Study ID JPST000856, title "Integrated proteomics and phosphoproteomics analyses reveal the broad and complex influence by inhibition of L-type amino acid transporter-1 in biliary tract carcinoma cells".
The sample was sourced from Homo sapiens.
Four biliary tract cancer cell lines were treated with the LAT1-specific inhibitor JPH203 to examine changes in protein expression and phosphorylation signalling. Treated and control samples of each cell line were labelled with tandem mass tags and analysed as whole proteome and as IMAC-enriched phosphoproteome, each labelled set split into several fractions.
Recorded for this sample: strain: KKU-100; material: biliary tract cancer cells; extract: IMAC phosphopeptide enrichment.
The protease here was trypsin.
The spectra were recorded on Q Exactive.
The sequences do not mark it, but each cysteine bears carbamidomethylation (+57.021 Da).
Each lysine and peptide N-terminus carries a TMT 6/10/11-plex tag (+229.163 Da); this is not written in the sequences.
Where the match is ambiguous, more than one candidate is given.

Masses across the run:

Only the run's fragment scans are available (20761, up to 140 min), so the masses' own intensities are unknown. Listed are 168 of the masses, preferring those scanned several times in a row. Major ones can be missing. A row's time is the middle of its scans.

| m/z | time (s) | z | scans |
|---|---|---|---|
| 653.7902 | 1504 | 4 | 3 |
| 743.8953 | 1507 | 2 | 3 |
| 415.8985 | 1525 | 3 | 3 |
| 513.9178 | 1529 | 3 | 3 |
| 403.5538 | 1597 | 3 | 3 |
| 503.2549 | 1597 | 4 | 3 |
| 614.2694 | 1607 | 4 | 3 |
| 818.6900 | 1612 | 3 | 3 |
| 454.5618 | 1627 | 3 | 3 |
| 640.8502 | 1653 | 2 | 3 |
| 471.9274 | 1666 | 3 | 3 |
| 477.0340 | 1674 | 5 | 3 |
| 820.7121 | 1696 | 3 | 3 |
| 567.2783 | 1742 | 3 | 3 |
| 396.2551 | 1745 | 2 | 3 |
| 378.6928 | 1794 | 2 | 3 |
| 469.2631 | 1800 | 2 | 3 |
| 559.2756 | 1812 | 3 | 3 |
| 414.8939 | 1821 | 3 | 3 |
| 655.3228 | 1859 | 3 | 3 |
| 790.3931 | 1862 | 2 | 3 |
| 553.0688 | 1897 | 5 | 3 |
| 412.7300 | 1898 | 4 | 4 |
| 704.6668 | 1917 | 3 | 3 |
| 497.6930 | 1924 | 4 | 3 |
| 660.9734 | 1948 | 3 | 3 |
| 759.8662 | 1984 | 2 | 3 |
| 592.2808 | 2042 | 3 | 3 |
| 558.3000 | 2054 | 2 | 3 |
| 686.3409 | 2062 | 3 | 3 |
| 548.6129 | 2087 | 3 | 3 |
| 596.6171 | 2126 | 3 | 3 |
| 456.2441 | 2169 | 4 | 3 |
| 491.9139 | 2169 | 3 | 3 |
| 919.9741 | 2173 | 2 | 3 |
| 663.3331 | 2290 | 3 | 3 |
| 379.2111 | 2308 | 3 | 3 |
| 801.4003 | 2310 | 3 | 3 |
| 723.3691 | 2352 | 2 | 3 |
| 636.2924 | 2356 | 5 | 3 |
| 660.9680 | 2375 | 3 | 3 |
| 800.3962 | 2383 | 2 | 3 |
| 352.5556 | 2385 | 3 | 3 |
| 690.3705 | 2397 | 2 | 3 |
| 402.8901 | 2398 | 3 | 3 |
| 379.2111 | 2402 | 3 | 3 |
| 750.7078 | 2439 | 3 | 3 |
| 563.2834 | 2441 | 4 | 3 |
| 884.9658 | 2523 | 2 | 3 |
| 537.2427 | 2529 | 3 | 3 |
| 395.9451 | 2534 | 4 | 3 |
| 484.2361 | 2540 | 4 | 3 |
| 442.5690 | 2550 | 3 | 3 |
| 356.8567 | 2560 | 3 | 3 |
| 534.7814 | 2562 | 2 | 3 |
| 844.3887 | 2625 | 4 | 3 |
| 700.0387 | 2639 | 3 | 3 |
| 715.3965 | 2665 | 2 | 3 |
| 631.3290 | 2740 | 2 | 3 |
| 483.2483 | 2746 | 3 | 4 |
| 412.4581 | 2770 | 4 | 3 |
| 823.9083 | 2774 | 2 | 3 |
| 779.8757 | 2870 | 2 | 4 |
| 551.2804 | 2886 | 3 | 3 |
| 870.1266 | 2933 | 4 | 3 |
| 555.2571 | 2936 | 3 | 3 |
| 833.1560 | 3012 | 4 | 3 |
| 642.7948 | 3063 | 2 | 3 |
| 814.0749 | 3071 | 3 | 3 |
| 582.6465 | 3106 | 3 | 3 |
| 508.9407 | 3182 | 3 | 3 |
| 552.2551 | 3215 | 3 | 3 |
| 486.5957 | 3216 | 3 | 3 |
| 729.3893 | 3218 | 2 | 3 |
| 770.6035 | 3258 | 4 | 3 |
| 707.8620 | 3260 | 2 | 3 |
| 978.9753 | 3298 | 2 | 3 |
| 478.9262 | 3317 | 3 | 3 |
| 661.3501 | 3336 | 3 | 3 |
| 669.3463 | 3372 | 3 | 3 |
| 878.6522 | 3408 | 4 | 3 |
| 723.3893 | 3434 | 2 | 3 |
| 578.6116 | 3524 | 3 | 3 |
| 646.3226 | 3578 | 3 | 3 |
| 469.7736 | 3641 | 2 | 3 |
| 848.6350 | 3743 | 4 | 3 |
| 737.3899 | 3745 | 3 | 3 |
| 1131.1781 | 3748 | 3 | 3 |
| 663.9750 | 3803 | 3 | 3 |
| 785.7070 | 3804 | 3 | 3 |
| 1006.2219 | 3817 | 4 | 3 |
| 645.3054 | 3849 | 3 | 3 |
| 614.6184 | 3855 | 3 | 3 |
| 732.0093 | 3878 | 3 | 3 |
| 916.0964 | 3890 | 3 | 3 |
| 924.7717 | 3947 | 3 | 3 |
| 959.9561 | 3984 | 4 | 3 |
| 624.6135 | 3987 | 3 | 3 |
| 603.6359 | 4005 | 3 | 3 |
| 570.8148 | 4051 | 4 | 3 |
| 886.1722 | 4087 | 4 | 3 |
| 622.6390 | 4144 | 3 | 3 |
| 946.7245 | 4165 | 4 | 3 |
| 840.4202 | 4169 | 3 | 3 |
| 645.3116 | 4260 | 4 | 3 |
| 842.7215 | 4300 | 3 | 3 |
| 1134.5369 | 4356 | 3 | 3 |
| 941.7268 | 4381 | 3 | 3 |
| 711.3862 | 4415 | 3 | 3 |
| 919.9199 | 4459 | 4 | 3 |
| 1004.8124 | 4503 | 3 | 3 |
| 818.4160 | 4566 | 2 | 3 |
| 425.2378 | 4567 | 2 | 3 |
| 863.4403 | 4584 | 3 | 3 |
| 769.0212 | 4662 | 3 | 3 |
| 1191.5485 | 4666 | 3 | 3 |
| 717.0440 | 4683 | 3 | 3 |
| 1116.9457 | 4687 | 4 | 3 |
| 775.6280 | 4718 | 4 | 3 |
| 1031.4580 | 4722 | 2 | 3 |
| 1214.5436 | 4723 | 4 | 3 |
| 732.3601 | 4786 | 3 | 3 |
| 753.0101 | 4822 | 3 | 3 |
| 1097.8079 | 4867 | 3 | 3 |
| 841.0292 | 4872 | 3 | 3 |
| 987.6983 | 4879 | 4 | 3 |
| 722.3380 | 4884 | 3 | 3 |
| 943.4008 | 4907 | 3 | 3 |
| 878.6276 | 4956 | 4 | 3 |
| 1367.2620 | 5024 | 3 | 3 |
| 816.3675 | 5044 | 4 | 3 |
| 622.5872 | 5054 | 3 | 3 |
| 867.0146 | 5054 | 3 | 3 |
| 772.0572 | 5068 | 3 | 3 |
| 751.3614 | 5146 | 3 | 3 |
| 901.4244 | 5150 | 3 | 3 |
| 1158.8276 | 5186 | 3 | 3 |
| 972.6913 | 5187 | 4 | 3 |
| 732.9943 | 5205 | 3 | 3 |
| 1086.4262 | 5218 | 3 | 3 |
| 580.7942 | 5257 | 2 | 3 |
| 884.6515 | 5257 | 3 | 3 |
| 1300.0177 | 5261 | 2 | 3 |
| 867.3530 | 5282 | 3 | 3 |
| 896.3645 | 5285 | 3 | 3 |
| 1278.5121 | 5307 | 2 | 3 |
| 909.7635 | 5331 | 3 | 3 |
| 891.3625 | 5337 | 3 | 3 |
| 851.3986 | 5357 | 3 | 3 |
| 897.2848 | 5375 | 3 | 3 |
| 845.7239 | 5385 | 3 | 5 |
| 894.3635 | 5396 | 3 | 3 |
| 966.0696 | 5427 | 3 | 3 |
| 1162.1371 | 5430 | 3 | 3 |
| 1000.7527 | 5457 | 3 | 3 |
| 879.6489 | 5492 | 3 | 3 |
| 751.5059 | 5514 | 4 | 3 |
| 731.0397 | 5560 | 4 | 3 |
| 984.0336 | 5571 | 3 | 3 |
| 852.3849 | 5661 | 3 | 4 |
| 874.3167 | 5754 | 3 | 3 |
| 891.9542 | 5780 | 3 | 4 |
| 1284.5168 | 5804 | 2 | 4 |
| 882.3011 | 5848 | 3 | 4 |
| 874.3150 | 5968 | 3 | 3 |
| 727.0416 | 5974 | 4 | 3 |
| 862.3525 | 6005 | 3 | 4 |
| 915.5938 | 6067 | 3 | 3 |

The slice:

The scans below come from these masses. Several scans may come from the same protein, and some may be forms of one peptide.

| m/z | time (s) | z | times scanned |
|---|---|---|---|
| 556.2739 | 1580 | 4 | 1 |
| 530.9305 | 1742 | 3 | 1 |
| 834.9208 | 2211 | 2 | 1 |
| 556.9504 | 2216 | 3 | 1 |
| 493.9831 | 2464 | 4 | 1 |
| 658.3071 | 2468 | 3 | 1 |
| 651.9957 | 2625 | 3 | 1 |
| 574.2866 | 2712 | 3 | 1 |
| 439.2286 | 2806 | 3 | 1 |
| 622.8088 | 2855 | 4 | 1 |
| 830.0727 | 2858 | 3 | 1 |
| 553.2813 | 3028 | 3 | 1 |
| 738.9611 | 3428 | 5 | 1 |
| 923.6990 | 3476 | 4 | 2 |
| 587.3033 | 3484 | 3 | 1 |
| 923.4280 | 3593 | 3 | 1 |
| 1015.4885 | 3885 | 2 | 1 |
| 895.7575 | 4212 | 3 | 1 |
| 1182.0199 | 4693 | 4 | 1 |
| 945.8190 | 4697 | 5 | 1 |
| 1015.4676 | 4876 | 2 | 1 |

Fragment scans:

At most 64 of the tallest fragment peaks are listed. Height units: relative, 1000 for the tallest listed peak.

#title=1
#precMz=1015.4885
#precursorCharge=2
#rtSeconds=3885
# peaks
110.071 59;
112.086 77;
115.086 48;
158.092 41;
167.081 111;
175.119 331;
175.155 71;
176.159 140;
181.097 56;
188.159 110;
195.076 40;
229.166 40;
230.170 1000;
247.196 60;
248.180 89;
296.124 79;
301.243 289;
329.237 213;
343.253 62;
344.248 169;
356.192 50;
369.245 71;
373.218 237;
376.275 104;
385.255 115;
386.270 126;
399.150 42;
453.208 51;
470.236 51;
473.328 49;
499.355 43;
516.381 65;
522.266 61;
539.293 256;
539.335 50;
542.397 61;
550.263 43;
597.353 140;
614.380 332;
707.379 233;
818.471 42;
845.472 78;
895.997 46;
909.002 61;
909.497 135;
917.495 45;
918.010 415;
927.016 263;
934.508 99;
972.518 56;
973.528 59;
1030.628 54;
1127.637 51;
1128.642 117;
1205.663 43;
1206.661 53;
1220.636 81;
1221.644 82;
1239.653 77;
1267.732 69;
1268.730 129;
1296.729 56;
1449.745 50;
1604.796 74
Leading candidate: RIDFTPVS(ph)PAPS(ph)PTR
Confidence in the match: highly likely
Could also be: RIDFT(ph)PVSPAPS(ph)PTR, less likely
Same sequence; the site is what is uncertain.
Matched peaks for the leading candidate: {"whole tag": 230.170, "b3": 614.380, "y1": 175.119, "y5-H3PO4": 539.293, "y3": 373.218, "y7-H3PO4": 707.379, "b3-NH3": 597.353, "b1": 386.270, "b5-NH3": 845.472, "imm. R-NH3": 112.086, "b8-H3PO4": 1127.637, "y3-NH3": 356.192, "b2": 499.355, "y1-NH3": 158.092}

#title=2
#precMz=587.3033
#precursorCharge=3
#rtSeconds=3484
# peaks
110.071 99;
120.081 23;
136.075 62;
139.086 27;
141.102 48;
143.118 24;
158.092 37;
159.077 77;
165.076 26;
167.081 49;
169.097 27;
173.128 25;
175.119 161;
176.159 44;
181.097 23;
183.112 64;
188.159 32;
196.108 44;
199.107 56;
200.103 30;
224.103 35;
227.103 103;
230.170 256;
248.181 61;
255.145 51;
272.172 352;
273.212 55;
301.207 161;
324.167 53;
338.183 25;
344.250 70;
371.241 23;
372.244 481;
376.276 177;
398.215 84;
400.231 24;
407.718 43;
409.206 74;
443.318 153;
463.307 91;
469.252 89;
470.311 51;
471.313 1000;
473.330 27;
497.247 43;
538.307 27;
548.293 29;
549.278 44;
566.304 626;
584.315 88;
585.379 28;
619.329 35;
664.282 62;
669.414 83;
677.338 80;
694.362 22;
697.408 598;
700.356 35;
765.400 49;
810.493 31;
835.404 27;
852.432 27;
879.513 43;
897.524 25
Leading candidate: AAVPELSAQPAGS(ph)PR
Confidence in the match: almost certain
Could also be: none found
Matched peaks: {"b3": 471.313, "y6-H3PO4": 566.304, "b5": 697.408, "b2": 372.244, "y2": 272.172, "whole tag": 230.170, "y1": 175.119, "b1": 301.207, "a3": 443.318, "internal PE": 227.103, "y5-H3PO4": 469.252, "y4-H3PO4": 398.215, "a5": 669.414, "internal SA": 159.077, "a2": 344.250, "y6": 664.282, "internal PE-CO": 199.107, "a1": 273.212, "y2-NH3": 255.145, "y8-H3PO4": 765.400, "internal PA-CO": 141.102, "b7-H2O": 879.513, "y1-NH3": 158.092, "b6": 810.493, "internal AQ": 200.103, "internal PA": 169.097, "y9-H3PO4": 852.432, "b7": 897.524, "y7-H3PO4": 694.362}

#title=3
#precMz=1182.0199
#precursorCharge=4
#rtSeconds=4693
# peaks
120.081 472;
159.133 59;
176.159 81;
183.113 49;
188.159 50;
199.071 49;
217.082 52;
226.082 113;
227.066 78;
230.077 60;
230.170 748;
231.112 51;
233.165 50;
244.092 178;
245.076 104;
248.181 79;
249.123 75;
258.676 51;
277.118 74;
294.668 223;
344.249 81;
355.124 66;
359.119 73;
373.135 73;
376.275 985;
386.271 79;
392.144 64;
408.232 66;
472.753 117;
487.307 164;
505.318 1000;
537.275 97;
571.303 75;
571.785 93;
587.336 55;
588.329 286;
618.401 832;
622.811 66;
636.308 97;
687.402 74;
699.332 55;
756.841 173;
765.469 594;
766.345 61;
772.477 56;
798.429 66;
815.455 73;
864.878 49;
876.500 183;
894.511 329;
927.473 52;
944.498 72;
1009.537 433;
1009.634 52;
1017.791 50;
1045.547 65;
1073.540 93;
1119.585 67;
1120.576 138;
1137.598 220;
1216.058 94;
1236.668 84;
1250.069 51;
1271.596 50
Leading candidate: RSDVQEES(ph)EGS(ph)DTDDNKDSAAFEDNEVQDEFLEK
Confidence in the match: less likely
Could also be: RSDVQEES(ph)EGSDTDDNKDS(ph)AAFEDNEVQDEFLEK, less likely; RSDVQEES(ph)EGSDT(ph)DDNKDSAAFEDNEVQDEFLEK, less likely
Same sequence; the site is what is uncertain.
Matched peaks for the leading candidate: {"y2": 505.318, "y1": 376.275, "y3": 618.401, "whole tag": 230.170, "y4": 765.469, "imm. F": 120.081, "y6": 1009.537, "y5": 894.511, "b3": 588.329, "b3++": 294.668, "y7": 1137.598, "y5-H2O": 876.500, "internal NE": 244.092, "y2-H2O": 487.307, "y7-NH3": 1120.576, "b6++": 472.753, "internal NE-H2O": 226.082, "internal ED": 245.076, "b9-H3PO4++": 636.308, "b7++": 537.275, "b7": 1073.540, "b8-H3PO4++": 571.785, "y8": 1236.668, "b1": 386.271, "internal ED-H2O": 227.066, "b3-NH3": 571.303, "internal FE-CO": 249.123, "b4": 687.402, "internal FE": 277.118, "internal EDN": 359.119, "b5": 815.455, "internal QDE": 373.135, "b6": 944.498, "y7-H2O": 1119.585, "internal QDE-H2O": 355.124, "b5-NH3": 798.429, "b5++": 408.232, "a7": 1045.547, "internal FED": 392.144, "internal DN": 230.077, "internal DNK": 587.336, "b6-NH3": 927.473, "internal DT": 217.082, "b9-H3PO4": 1271.596, "internal DT-H2O": 199.071}

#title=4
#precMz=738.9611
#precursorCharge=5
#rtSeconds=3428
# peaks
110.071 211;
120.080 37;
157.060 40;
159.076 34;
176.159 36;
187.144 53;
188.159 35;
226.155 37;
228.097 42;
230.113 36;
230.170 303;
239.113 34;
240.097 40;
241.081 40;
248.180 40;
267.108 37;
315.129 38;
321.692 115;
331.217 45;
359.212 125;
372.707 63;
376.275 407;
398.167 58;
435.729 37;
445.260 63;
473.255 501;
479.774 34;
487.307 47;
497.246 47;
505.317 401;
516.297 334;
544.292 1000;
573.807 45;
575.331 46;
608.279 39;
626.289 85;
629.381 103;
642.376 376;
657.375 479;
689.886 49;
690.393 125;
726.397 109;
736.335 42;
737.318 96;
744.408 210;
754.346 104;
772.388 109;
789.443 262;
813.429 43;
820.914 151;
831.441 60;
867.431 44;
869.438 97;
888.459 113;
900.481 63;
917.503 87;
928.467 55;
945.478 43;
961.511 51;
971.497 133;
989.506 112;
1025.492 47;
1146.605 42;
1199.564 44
Leading candidate: ENALSSGTLQEEQRT(ph)PPPGQDTQQFHEK
Confidence in the match: highly likely
Could also be: none found
Matched peaks: {"b3": 544.292, "b2": 473.255, "b4": 657.375, "y1": 376.275, "y2": 505.317, "y3": 642.376, "a3": 516.297, "whole tag": 230.170, "y4": 789.443, "imm. H": 110.071, "b5": 744.408, "y12++": 820.914, "b8-H2O": 971.497, "b1": 359.212, "y3++": 321.692, "b7": 888.459, "b8": 989.506, "b5-H2O": 726.397, "y11++": 772.388, "a4": 629.381, "y13++": 869.438, "y5": 917.503, "y5-NH3": 900.481, "a2": 445.260, "b6": 831.441, "internal PGQD": 398.167, "b15-H3PO4++": 928.467, "a8": 961.511, "y2-H2O": 487.307, "y7++": 573.807, "a1": 331.217, "b6-H2O": 813.429, "y7": 1146.605, "internal HE": 267.108, "imm. F": 120.080, "internal TQ": 230.113, "internal GT": 159.076, "internal HE-CO": 239.113}

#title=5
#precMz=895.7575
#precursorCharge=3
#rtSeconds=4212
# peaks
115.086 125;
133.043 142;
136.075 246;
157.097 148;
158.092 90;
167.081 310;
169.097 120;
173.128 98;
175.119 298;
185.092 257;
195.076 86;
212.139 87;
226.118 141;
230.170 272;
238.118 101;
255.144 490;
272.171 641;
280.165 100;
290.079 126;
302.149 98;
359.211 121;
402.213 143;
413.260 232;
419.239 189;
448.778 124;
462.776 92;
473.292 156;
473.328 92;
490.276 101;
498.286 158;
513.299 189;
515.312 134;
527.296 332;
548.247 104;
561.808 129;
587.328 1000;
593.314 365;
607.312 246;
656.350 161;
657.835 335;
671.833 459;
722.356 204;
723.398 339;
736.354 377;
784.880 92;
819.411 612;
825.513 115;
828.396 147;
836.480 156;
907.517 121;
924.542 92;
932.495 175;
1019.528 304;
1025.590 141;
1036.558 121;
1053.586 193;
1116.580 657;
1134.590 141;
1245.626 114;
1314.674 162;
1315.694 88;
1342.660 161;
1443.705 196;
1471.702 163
Leading candidate: ERPQLAECEEPSIYS(ph)PAFPR
Confidence in the match: almost certain
Could also be: none found
Matched peaks: {"y5": 587.328, "y10-H3PO4": 1116.580, "y2": 272.171, "y7-H3PO4": 819.411, "y2-NH3": 255.144, "b9++": 671.833, "b10++": 736.354, "b4-NH3": 723.398, "b7++": 527.296, "internal PS-H2O": 167.081, "y9-H3PO4": 1019.528, "y1": 175.119, "whole tag": 230.170, "internal PS": 185.092, "b8++": 607.312, "imm. Y": 136.075, "a10": 1443.705, "b7": 1053.586, "y3": 419.239, "y8-H3PO4": 932.495, "b10": 1471.702, "y6-H3PO4": 656.350, "b9": 1342.660, "b2-NH3": 498.286, "b5-NH3": 836.480, "internal PS-CO": 157.097, "b12++": 828.396, "y3-NH3": 402.213, "imm. C(cam)": 133.043, "internal PQ": 226.118, "a7": 1025.590, "b2": 515.312, "internal EC": 290.079, "b6-NH3": 907.517, "b1": 359.211, "b7-NH3": 1036.558, "internal PA": 169.097, "y11-H3PO4": 1245.626, "y4": 490.276, "b6": 924.542, "b6++": 462.776, "b11++": 784.880, "y1-NH3": 158.092}

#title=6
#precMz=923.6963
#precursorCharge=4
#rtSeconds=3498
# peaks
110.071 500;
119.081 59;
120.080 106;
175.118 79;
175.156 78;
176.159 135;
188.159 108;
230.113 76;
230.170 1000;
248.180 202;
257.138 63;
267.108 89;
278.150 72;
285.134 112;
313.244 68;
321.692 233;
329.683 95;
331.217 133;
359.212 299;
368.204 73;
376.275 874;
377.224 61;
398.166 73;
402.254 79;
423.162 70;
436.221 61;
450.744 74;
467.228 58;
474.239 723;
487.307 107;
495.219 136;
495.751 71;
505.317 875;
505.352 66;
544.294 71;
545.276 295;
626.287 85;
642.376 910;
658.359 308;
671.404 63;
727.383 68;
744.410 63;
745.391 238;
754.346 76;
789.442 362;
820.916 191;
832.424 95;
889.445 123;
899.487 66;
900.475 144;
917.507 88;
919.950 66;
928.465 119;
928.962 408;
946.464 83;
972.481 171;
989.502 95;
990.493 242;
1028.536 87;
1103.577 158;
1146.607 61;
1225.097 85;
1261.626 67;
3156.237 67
Compared with scan 4, this peptide measures about 0.99 Da heavier. Recurring here: that scan's y1, y2, y3, y3++, y4, y5, y7 and y12++. Moved by the same mass: that scan's b2 to 474.239, b3 to 545.276, b4 to 658.359, b5 to 745.391.
Leading candidate: EN(deam)ALSS(ph)GTLQEEQRTPPPGQDTQQFHEK
Confidence in the match: highly likely
Could also be: none found
Matched peaks: {"whole tag": 230.170, "y3": 642.376, "y2": 505.317, "y1": 376.275, "b2": 474.239, "imm. H": 110.071, "b15-H3PO4++": 928.962, "y4": 789.442, "b4": 658.359, "b1": 359.212, "b3": 545.276, "b5": 745.391, "y3++": 321.692, "y12++": 820.916, "b8-H3PO4": 972.481, "y5-NH3": 900.475, "internal PPGQD": 495.219, "a1": 331.217, "internal FH": 285.134, "y2-H2O": 487.307, "imm. F": 120.080, "y15-NH3++": 989.502, "internal HE": 267.108, "y5": 917.507, "y6-NH3": 1028.536, "internal TQ": 230.113, "y5-NH3++": 450.744, "internal PGQD": 398.166, "b5-H2O": 727.383, "y8": 1261.626, "y5-H2O": 899.487, "internal FH-CO": 257.138, "y7": 1146.607}

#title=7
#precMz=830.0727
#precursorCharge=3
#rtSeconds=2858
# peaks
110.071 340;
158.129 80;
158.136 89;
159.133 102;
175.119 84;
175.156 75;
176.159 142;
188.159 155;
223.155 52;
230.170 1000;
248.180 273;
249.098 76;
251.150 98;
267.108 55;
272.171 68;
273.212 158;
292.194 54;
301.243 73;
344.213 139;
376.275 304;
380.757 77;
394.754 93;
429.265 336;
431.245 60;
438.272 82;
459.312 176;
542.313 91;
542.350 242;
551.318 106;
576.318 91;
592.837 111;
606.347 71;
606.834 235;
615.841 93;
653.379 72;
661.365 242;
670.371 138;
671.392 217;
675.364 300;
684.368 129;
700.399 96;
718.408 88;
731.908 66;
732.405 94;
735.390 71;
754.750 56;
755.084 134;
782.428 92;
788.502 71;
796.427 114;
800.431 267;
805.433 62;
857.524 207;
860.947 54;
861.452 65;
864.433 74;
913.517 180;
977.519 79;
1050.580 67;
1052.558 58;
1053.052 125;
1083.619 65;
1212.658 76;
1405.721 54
Leading candidate: NSKS(ph)PEEHLEEM(ox)M(ox)K
Confidence in the match: almost certain
Could also be: none found
Matched peaks: {"whole tag": 230.170, "imm. H": 110.071, "b4-H3PO4++": 429.265, "y1": 376.275, "b8-H3PO4++": 675.364, "b7-H3PO4++": 606.834, "b4-H3PO4": 857.524, "y2-CH4SO": 459.312, "b1": 344.213, "b10-H3PO4++": 796.427, "b9-H3PO4++ iso1": 732.405, "b3++": 394.754, "b6-H3PO4++": 542.313, "y6-CH4SO": 977.519, "b7-H3PO4": 1212.658, "y5-CH4SO": 864.433, "y4-CH4SO": 735.390, "b3": 788.502, "y3-CH4SO": 606.347, "b9-H3PO4++": 731.908, "b6-H3PO4": 1083.619, "b11-H3PO4++ iso1": 861.452, "b2": 431.245, "b5": 1052.558, "b11-H3PO4++": 860.947}

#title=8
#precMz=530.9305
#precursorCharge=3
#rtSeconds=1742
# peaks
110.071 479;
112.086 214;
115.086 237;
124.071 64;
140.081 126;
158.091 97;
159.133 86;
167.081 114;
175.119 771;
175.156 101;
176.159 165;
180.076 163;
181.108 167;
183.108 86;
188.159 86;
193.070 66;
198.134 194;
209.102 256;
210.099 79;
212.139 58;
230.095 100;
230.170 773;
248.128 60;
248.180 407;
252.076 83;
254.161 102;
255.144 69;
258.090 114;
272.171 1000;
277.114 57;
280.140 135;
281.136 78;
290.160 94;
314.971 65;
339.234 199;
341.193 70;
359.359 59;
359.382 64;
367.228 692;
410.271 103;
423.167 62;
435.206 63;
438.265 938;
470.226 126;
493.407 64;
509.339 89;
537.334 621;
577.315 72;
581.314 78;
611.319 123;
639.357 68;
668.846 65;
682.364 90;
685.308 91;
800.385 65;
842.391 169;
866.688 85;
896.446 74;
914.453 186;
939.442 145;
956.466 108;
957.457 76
Leading candidate: HAVPCTTRS(ph)PR
Confidence in the match: highly likely
Could also be: none found
Matched peaks: {"y2": 272.171, "b2": 438.265, "whole tag": 230.170, "y1": 175.119, "b1": 367.228, "b3": 537.334, "imm. H": 110.071, "imm. R-NH3": 112.086, "a1": 339.234, "b9-H3PO4++": 611.319, "internal PC": 258.090, "y8-H3PO4": 956.466, "a2": 410.271, "y2-H2O": 254.161, "internal PC-CO": 230.095, "y1-NH3": 158.091, "a3": 509.339, "y3-H3PO4": 341.193, "y2-NH3": 255.144}

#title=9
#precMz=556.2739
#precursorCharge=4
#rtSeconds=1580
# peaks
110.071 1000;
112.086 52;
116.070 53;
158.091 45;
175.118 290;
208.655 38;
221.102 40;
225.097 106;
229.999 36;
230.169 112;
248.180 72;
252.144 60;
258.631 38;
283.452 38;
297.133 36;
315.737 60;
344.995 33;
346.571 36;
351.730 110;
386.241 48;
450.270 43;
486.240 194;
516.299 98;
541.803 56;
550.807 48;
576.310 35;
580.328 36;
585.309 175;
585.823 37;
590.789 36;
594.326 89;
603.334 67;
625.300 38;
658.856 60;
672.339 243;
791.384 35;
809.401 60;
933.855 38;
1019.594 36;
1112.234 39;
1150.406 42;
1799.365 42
Leading candidate: KDS(ph)QNSSQHSVSSHR
Confidence in the match: highly likely
Could also be: KDSQNS(ph)SQHSVSSHR, less likely
Same sequence; the site is what is uncertain.
Matched peaks for the leading candidate: {"imm. H": 110.071, "y1": 175.118, "y6": 672.339, "y4": 486.240, "y5": 585.309, "whole tag": 230.169, "b2++": 351.730, "internal HS": 225.097, "b7-H3PO4++": 594.326, "y7": 809.401, "imm. R-NH3": 112.086, "b6-H3PO4++": 550.807, "b3-H3PO4++": 386.241, "y1-NH3": 158.091, "b4-H3PO4++": 450.270, "b6-H2O++": 590.789, "y7-H2O": 791.384}

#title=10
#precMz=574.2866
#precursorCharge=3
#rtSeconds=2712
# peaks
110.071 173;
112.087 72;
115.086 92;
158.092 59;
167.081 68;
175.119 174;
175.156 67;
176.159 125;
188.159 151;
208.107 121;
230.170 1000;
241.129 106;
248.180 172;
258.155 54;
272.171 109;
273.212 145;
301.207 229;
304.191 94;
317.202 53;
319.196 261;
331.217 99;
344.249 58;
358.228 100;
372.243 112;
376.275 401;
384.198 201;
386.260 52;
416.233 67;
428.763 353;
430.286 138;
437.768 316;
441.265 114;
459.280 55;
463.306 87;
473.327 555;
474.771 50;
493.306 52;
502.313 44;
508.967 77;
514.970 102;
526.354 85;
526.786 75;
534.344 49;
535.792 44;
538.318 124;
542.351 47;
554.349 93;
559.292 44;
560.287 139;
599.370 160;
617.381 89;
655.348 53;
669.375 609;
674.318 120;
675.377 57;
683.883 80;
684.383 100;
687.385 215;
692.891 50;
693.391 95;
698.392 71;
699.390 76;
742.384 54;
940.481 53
Leading candidate: AAS(ph)LDTRGS(ph)PK
Confidence in the match: more likely than not
Could also be: AAS(ph)LDT(ph)RGSPK, less likely; AASLDT(ph)RGS(ph)PK, less likely
Same sequence; the site is what is uncertain.
Matched peaks for the leading candidate: {"whole tag": 230.170, "b5-H3PO4": 669.375, "y2": 473.327, "y1": 376.275, "y6-H3PO4++": 428.763, "b1": 301.207, "y4-H3PO4": 599.370, "a1": 273.212, "b3-H3PO4": 441.265, "b2": 372.243, "b4-H3PO4": 554.349, "imm. R-NH3": 112.087, "a2": 344.249, "y3-H3PO4": 542.351}

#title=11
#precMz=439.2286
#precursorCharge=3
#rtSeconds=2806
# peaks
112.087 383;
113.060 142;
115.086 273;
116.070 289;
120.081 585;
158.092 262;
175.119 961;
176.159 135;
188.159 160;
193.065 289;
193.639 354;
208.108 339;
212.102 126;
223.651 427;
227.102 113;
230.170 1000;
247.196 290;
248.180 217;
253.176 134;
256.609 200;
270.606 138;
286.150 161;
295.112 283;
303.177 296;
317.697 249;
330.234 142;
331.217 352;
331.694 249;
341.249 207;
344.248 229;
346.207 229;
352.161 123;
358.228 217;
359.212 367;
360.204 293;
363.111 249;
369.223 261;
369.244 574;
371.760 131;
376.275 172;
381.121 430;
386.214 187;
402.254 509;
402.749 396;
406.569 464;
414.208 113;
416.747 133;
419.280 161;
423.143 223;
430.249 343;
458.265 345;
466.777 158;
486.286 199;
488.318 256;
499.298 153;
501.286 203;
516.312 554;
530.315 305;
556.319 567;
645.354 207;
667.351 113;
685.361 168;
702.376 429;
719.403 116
Leading candidate: RFEGLT(ph)QR
Confidence in the match: almost certain
Could also be: none found
Matched peaks: {"whole tag": 230.170, "y1": 175.119, "imm. F": 120.081, "y5-H3PO4": 556.319, "b2-NH3": 516.312, "precursor-H3PO4+++": 406.569, "b4-NH3": 702.376, "imm. R-NH3": 112.087, "b1++": 193.639, "b6-H3PO4++": 458.265, "y2": 303.177, "b4++": 360.204, "y1-NH3": 158.092, "b3++": 331.694, "b3-NH3": 645.354, "y3-H3PO4": 386.214, "y6-H3PO4": 685.361, "y2-NH3": 286.150, "y4-H3PO4": 499.298, "b5++": 416.747, "b4": 719.403}

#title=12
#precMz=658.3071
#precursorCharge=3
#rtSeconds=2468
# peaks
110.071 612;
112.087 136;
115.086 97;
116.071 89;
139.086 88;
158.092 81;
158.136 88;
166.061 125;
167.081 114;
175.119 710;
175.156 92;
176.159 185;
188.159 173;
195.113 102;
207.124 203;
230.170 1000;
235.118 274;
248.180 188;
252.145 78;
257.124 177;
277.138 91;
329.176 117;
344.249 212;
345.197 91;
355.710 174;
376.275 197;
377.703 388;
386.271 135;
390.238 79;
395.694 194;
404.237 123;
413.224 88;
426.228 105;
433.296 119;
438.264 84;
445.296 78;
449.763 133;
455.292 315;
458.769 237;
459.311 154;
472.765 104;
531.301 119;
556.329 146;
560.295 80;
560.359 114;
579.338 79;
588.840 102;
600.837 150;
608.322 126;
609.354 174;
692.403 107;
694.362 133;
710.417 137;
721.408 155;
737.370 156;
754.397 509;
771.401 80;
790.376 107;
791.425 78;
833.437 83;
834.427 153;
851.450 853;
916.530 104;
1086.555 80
Leading candidate: RS(ph)PAS(ph)PHPPPFTHR
Confidence in the match: almost certain
Could also be: none found
Matched peaks: {"whole tag": 230.170, "y7": 851.450, "y1": 175.119, "imm. H": 110.071, "y6": 754.397, "y6++": 377.703, "b2-H3PO4": 455.292, "internal PH": 235.118, "internal PH-CO": 207.124, "b5-H3PO4++": 395.694, "y6-NH3": 737.370, "y7-NH3": 834.427, "imm. R-NH3": 112.087, "b1": 386.271, "y5++": 329.176, "b5-H3PO4": 790.376, "y7++": 426.228, "internal PP": 195.113, "b2++": 277.138, "y3": 413.224, "y7-H2O": 833.437, "y1-NH3": 158.092, "y4": 560.295}

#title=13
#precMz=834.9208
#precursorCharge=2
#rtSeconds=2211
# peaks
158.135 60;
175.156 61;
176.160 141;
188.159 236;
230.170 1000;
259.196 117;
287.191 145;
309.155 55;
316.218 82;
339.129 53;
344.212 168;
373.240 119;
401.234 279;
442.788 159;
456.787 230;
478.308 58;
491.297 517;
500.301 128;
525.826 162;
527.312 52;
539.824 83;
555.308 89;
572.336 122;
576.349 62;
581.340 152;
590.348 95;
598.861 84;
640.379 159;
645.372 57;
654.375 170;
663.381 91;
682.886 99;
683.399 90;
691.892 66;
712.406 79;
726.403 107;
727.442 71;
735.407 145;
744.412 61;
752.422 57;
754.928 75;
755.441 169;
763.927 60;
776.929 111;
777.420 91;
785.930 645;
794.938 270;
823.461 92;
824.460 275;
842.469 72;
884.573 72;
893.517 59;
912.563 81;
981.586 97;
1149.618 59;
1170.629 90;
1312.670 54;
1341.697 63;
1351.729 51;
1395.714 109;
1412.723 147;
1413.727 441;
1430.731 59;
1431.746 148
Leading candidate: GGGPGKS(ph)PTQGST
Confidence in the match: highly likely
Could also be: none found
Matched peaks: {"whole tag": 230.170, "precursor-H3PO4++": 785.930, "b7-H3PO4++": 491.297, "b3": 401.234, "b6++": 456.787, "b10-H3PO4++": 654.375, "b2": 344.212, "b1": 287.191, "a3": 373.240, "a1": 259.196, "b12-H3PO4++": 726.403, "b11-H3PO4++": 682.886, "b7-H3PO4": 981.586, "b9-H3PO4++": 590.348, "y10-H3PO4": 1170.629, "b5": 555.308, "b8-H3PO4++": 539.824, "a2": 316.218, "b6": 912.563, "a6": 884.573, "a5": 527.312}

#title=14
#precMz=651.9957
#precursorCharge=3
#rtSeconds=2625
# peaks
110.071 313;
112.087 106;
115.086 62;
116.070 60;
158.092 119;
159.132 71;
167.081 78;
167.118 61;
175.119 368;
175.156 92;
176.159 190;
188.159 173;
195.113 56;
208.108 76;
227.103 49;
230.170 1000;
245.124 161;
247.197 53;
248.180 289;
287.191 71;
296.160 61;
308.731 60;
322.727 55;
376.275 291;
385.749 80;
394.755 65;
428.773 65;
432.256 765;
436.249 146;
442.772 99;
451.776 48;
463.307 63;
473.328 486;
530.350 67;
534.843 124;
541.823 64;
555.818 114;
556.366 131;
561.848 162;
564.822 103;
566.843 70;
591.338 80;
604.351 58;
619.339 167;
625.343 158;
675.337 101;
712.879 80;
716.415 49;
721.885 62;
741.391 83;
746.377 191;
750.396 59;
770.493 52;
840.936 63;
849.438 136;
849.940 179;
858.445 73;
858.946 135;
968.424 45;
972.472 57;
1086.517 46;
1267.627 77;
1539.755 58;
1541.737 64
Leading candidate: GKGS(ph)GGPEAGADGLSR
Confidence in the match: almost certain
Could also be: none found
Matched peaks: {"whole tag": 230.170, "y4": 432.256, "y1": 175.119, "y8": 746.377, "precursor-H3PO4+++": 619.339, "y2-NH3": 245.124, "y1-NH3": 158.092, "b8-H3PO4++": 555.818, "imm. R-NH3": 112.087, "y7": 675.337, "b6-H3PO4++": 442.772, "b13-H3PO4++": 741.391, "b9-H3PO4++": 591.338, "b12-H3PO4++": 712.879, "b4-H3PO4++": 385.749, "b1": 287.191, "y10": 972.472, "b2++": 322.727, "b4-H3PO4": 770.493, "y12": 1086.517}

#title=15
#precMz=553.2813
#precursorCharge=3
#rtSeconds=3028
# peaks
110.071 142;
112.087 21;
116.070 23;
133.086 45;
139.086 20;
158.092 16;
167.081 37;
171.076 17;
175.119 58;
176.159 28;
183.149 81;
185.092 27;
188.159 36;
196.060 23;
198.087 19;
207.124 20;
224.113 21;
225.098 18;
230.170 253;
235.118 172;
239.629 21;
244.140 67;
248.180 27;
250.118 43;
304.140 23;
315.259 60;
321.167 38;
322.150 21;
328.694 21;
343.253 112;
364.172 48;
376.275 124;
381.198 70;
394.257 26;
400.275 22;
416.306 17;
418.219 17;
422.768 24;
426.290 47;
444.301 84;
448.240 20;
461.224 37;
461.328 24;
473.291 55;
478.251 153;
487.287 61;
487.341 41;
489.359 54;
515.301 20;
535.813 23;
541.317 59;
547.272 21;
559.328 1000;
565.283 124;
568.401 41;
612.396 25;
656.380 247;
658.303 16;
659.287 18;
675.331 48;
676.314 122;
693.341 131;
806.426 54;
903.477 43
Leading candidate: unknown

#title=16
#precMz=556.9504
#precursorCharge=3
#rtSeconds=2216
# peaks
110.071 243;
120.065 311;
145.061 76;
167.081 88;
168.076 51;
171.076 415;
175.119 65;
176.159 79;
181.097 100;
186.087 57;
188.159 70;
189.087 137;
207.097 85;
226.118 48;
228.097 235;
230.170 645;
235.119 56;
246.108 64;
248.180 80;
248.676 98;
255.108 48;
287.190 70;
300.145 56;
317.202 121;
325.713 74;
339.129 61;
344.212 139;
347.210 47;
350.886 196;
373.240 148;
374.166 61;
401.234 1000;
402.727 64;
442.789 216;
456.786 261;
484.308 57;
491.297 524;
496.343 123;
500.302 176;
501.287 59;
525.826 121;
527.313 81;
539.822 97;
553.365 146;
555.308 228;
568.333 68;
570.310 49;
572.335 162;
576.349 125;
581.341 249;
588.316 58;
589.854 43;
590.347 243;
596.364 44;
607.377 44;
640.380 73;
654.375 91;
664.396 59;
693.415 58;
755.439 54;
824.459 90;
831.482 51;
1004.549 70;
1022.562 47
Same neutral mass as scan 13, in a different charge state and at about the same time. The peaks in common include that scan's b1, b2, b3, b5 and b6++.
Leading candidate: GGGPGKS(ph)PTQGST
Confidence in the match: almost certain
Could also be: none found
Matched peaks: {"b3": 401.234, "whole tag": 230.170, "b7-H3PO4++": 491.297, "y1": 120.065, "b6++": 456.786, "b9-H3PO4++": 590.347, "b5": 555.308, "a3": 373.240, "b2": 344.212, "y2-H2O": 189.087, "b8-H3PO4++": 539.822, "b10-H3PO4++": 654.375, "y2": 207.097, "a5": 527.313, "b1": 287.190, "y3-H2O": 246.108, "y4-H2O": 374.166}

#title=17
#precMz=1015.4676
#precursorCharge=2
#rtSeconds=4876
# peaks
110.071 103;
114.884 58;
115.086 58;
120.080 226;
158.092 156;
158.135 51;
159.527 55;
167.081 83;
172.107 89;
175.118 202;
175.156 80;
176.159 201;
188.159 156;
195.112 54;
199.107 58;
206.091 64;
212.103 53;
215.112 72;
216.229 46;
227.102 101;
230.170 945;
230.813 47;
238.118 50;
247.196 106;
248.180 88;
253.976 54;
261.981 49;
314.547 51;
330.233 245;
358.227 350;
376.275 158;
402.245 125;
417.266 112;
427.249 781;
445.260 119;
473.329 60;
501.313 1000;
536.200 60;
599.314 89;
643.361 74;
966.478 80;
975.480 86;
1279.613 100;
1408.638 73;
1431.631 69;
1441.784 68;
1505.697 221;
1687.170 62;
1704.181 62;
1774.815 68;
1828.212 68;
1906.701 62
Leading candidate: QS(ph)PECENFLDVGLGR
Confidence in the match: almost certain
Could also be: none found
Matched peaks: {"y5": 501.313, "whole tag": 230.170, "b2-H3PO4": 427.249, "b1": 358.227, "a1": 330.233, "imm. F": 120.080, "y13": 1505.697, "y1": 175.118, "y1-NH3": 158.092, "y4": 402.245, "internal PE": 227.102, "y11": 1279.613, "y6-NH3": 599.314, "precursor-H3PO4++": 966.478, "y12": 1408.638, "y2-NH3": 215.112, "b10-H3PO4": 1431.631, "internal PE-CO": 199.107}

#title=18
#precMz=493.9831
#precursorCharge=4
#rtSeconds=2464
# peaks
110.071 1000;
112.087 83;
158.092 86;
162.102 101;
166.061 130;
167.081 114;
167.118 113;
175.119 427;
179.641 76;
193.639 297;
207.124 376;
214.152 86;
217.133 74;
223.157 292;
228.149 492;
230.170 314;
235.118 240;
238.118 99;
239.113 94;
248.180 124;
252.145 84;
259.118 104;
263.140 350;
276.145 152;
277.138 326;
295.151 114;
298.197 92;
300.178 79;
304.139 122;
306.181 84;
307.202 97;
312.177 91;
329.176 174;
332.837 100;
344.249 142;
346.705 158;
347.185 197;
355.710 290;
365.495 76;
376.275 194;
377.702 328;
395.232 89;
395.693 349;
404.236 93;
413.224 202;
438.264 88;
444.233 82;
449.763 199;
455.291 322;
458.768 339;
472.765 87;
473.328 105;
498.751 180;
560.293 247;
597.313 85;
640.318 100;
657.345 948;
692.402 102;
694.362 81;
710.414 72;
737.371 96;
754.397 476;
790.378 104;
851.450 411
The same neutral mass as scan 12, in a different charge state and at about the same time. Shared peaks include that scan's b2++, y1, y3, y4, y5++, y6, y6++ and y7.
Leading candidate: RS(ph)PAS(ph)PHPPPFTHR
Confidence in the match: almost certain
Could also be: none found
Matched peaks: {"imm. H": 110.071, "y5": 657.345, "b2-H3PO4++": 228.149, "y6": 754.397, "y1": 175.119, "y7": 851.450, "internal PH-CO": 207.124, "b5-H3PO4++": 395.693, "y6++": 377.702, "b2++": 277.138, "b2-H3PO4": 455.291, "whole tag": 230.170, "b1++": 193.639, "y4": 560.293, "internal PH": 235.118, "y3": 413.224, "y5++": 329.176, "y2-NH3": 295.151, "b5-H3PO4": 790.378, "y5-NH3": 640.318, "y6-NH3": 737.371, "internal TH": 239.113, "y2": 312.177, "y1-NH3": 158.092, "imm. R-NH3": 112.087}

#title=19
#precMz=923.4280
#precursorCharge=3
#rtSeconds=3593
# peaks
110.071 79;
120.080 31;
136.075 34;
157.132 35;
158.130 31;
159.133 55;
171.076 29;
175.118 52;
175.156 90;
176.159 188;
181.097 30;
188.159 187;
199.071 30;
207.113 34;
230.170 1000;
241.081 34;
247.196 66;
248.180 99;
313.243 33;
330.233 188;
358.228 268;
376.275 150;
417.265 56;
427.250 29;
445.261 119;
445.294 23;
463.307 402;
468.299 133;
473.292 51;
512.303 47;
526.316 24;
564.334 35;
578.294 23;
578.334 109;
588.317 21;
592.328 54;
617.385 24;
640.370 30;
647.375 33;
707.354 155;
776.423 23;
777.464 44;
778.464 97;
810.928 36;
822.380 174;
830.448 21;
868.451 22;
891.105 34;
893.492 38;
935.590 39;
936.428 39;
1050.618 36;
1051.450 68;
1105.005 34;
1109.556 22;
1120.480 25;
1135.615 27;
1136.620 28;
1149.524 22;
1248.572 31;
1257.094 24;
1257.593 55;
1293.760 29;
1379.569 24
Leading candidate: QSFDDNDS(ph)EELEDKDSK
Confidence in the match: almost certain
Could also be: none found
Matched peaks: {"whole tag": 230.170, "y2": 463.307, "b1": 358.228, "a1": 330.233, "b5": 822.380, "b4": 707.354, "y1": 376.275, "y4++": 468.299, "b2": 445.261, "y3": 578.334, "b7": 1051.450, "a2": 417.265, "b3": 592.328, "internal DK": 473.292, "y4": 935.590, "b6": 936.428, "y5": 1050.618, "a3": 564.334, "imm. F": 120.080, "b2-H2O": 427.250, "b8-H3PO4": 1120.480, "y2-H2O": 445.294, "internal DKD": 588.317}

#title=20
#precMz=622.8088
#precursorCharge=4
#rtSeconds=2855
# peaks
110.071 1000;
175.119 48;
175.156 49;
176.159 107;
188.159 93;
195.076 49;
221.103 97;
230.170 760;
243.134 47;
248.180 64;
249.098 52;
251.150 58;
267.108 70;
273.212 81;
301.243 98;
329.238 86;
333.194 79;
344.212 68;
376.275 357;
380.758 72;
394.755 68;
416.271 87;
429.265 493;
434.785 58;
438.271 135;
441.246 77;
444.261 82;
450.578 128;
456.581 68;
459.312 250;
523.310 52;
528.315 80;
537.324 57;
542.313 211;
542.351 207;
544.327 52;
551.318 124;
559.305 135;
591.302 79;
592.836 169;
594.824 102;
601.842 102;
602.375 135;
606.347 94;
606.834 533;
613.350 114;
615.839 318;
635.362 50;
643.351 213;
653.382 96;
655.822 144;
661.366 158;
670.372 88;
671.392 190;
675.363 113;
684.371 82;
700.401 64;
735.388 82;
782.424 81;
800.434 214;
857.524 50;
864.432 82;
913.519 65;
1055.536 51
Same neutral mass as scan 7, at another charge and at about the same time. The peaks in common include that scan's b1, b3++ and y1.
Leading candidate: NSKS(ph)PEEHLEEM(ox)M(ox)K
Confidence in the match: almost certain
Could also be: none found
Matched peaks: {"imm. H": 110.071, "whole tag": 230.170, "b7-H3PO4++": 606.834, "b4-H3PO4++": 429.265, "y1": 376.275, "y2-CH4SO": 459.312, "b6-H3PO4++": 542.313, "b7++": 655.822, "b8-H3PO4++": 675.363, "y3-CH4SO": 606.347, "y4-CH4SO": 735.388, "y5-CH4SO": 864.432, "b6++": 591.302, "b1": 344.212, "b3++": 394.755, "y2": 523.310, "b4-H3PO4": 857.524}

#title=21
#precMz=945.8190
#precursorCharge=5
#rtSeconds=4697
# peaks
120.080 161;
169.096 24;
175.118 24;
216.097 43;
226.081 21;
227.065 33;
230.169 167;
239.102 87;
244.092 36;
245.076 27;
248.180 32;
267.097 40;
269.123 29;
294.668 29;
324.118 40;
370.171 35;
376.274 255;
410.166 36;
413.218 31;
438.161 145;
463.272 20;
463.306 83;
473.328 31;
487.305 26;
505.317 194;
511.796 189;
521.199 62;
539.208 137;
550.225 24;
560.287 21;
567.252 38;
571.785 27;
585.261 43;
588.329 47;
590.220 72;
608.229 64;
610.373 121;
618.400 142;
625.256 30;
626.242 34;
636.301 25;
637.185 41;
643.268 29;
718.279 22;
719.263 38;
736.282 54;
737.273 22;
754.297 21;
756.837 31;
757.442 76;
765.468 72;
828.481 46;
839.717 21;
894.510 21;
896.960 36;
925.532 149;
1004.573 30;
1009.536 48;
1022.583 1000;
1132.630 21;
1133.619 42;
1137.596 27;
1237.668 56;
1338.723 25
Leading candidate: RSDVQEES(ph)EGSDTDDNKDS(ph)AAFEDNEVQDEFLEK
Confidence in the match: less likely
Could also be: RSDVQEES(ph)EGS(ph)DTDDNKDSAAFEDNEVQDEFLEK, less likely; RSDVQEES(ph)EGSDT(ph)DDNKDSAAFEDNEVQDEFLEK, less likely
Same sequence; the site is what is uncertain.
Matched peaks for the leading candidate: {"y1": 376.274, "y2": 505.317, "whole tag": 230.169, "imm. F": 120.080, "y3": 618.400, "y4": 765.468, "y6": 1009.536, "b3": 588.329, "b3++": 294.668, "y7": 1137.596, "b8-H3PO4++": 571.785, "y2-H2O": 487.305, "b9-H3PO4++": 636.301, "y5": 894.510}

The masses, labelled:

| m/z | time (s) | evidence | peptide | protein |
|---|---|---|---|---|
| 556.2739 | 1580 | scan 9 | KDS(ph)QNSSQHSVSSHR (site uncertain) | MAGI1 |
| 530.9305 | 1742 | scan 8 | HAVPCTTRS(ph)PR | MAGI1 |
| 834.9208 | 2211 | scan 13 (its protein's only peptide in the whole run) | GGGPGKS(ph)PTQGST | MZT2A (rests on one peptide) |
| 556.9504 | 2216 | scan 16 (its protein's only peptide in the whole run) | GGGPGKS(ph)PTQGST | MZT2A (rests on one peptide) |
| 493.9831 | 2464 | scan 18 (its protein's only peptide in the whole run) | RS(ph)PAS(ph)PHPPPFTHR | CPEB4 (rests on one peptide) |
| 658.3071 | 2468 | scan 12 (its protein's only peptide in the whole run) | RS(ph)PAS(ph)PHPPPFTHR | CPEB4 (rests on one peptide) |
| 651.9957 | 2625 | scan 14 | GKGS(ph)GGPEAGADGLSR | WTIP |
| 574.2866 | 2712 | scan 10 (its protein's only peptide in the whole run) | AAS(ph)LDTRGS(ph)PK (site uncertain) | CBARP (rests on one peptide) |
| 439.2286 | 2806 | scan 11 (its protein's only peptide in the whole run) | RFEGLT(ph)QR | STK38L (rests on one peptide) |
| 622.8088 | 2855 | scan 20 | NSKS(ph)PEEHLEEM(ox)M(ox)K | BAZ1B |
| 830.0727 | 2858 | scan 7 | NSKS(ph)PEEHLEEM(ox)M(ox)K | BAZ1B |
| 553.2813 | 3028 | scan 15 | unknown | - |
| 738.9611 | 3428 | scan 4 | ENALSSGTLQEEQRT(ph)PPPGQDTQQFHEK | AKAP13 |
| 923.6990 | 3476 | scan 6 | EN(deam)ALSS(ph)GTLQEEQRTPPPGQDTQQFHEK | AKAP13 |
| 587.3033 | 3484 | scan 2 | AAVPELSAQPAGS(ph)PR | WTIP |
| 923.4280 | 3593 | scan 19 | QSFDDNDS(ph)EELEDKDSK | EIF5B |
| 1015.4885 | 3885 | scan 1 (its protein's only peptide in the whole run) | RIDFTPVS(ph)PAPS(ph)PTR (site uncertain) | PABIR2 (rests on one peptide) |
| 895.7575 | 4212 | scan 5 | ERPQLAECEEPSIYS(ph)PAFPR | PITPNM1 |
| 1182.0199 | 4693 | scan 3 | RSDVQEES(ph)EGS(ph)DTDDNKDSAAFEDNEVQDEFLEK (site uncertain) | BAZ1B |
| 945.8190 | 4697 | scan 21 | RSDVQEES(ph)EGSDTDDNKDS(ph)AAFEDNEVQDEFLEK (site uncertain) | BAZ1B |
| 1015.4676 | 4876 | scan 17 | QS(ph)PECENFLDVGLGR | AKAP13 |

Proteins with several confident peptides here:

- Scans 2 and 14: 2 peptides of Wilms tumor protein 1-interacting protein (WTIP, A6NIX2). These scans cover residues 53-68 and 76-90 of its 430 residues.
- Scans 3, 7, 20 and 21: 2 peptides of Tyrosine-protein kinase BAZ1B (BAZ1B, Q9UIG0). These scans cover residues 358-371 and 698-731 of its 1483 residues.
- Scans 4, 6 and 17: 2 peptides of A-kinase anchor protein 13 (AKAP13, Q12802). These scans cover residues 939-966 and 1410-1424 of its 2813 residues.
- Scans 8 and 9: 2 peptides of Membrane-associated guanylate kinase, WW and PDZ domain-containing protein 1 (MAGI1, Q96QZ7). These scans cover residues 140-150 and 739-753 of its 1491 residues.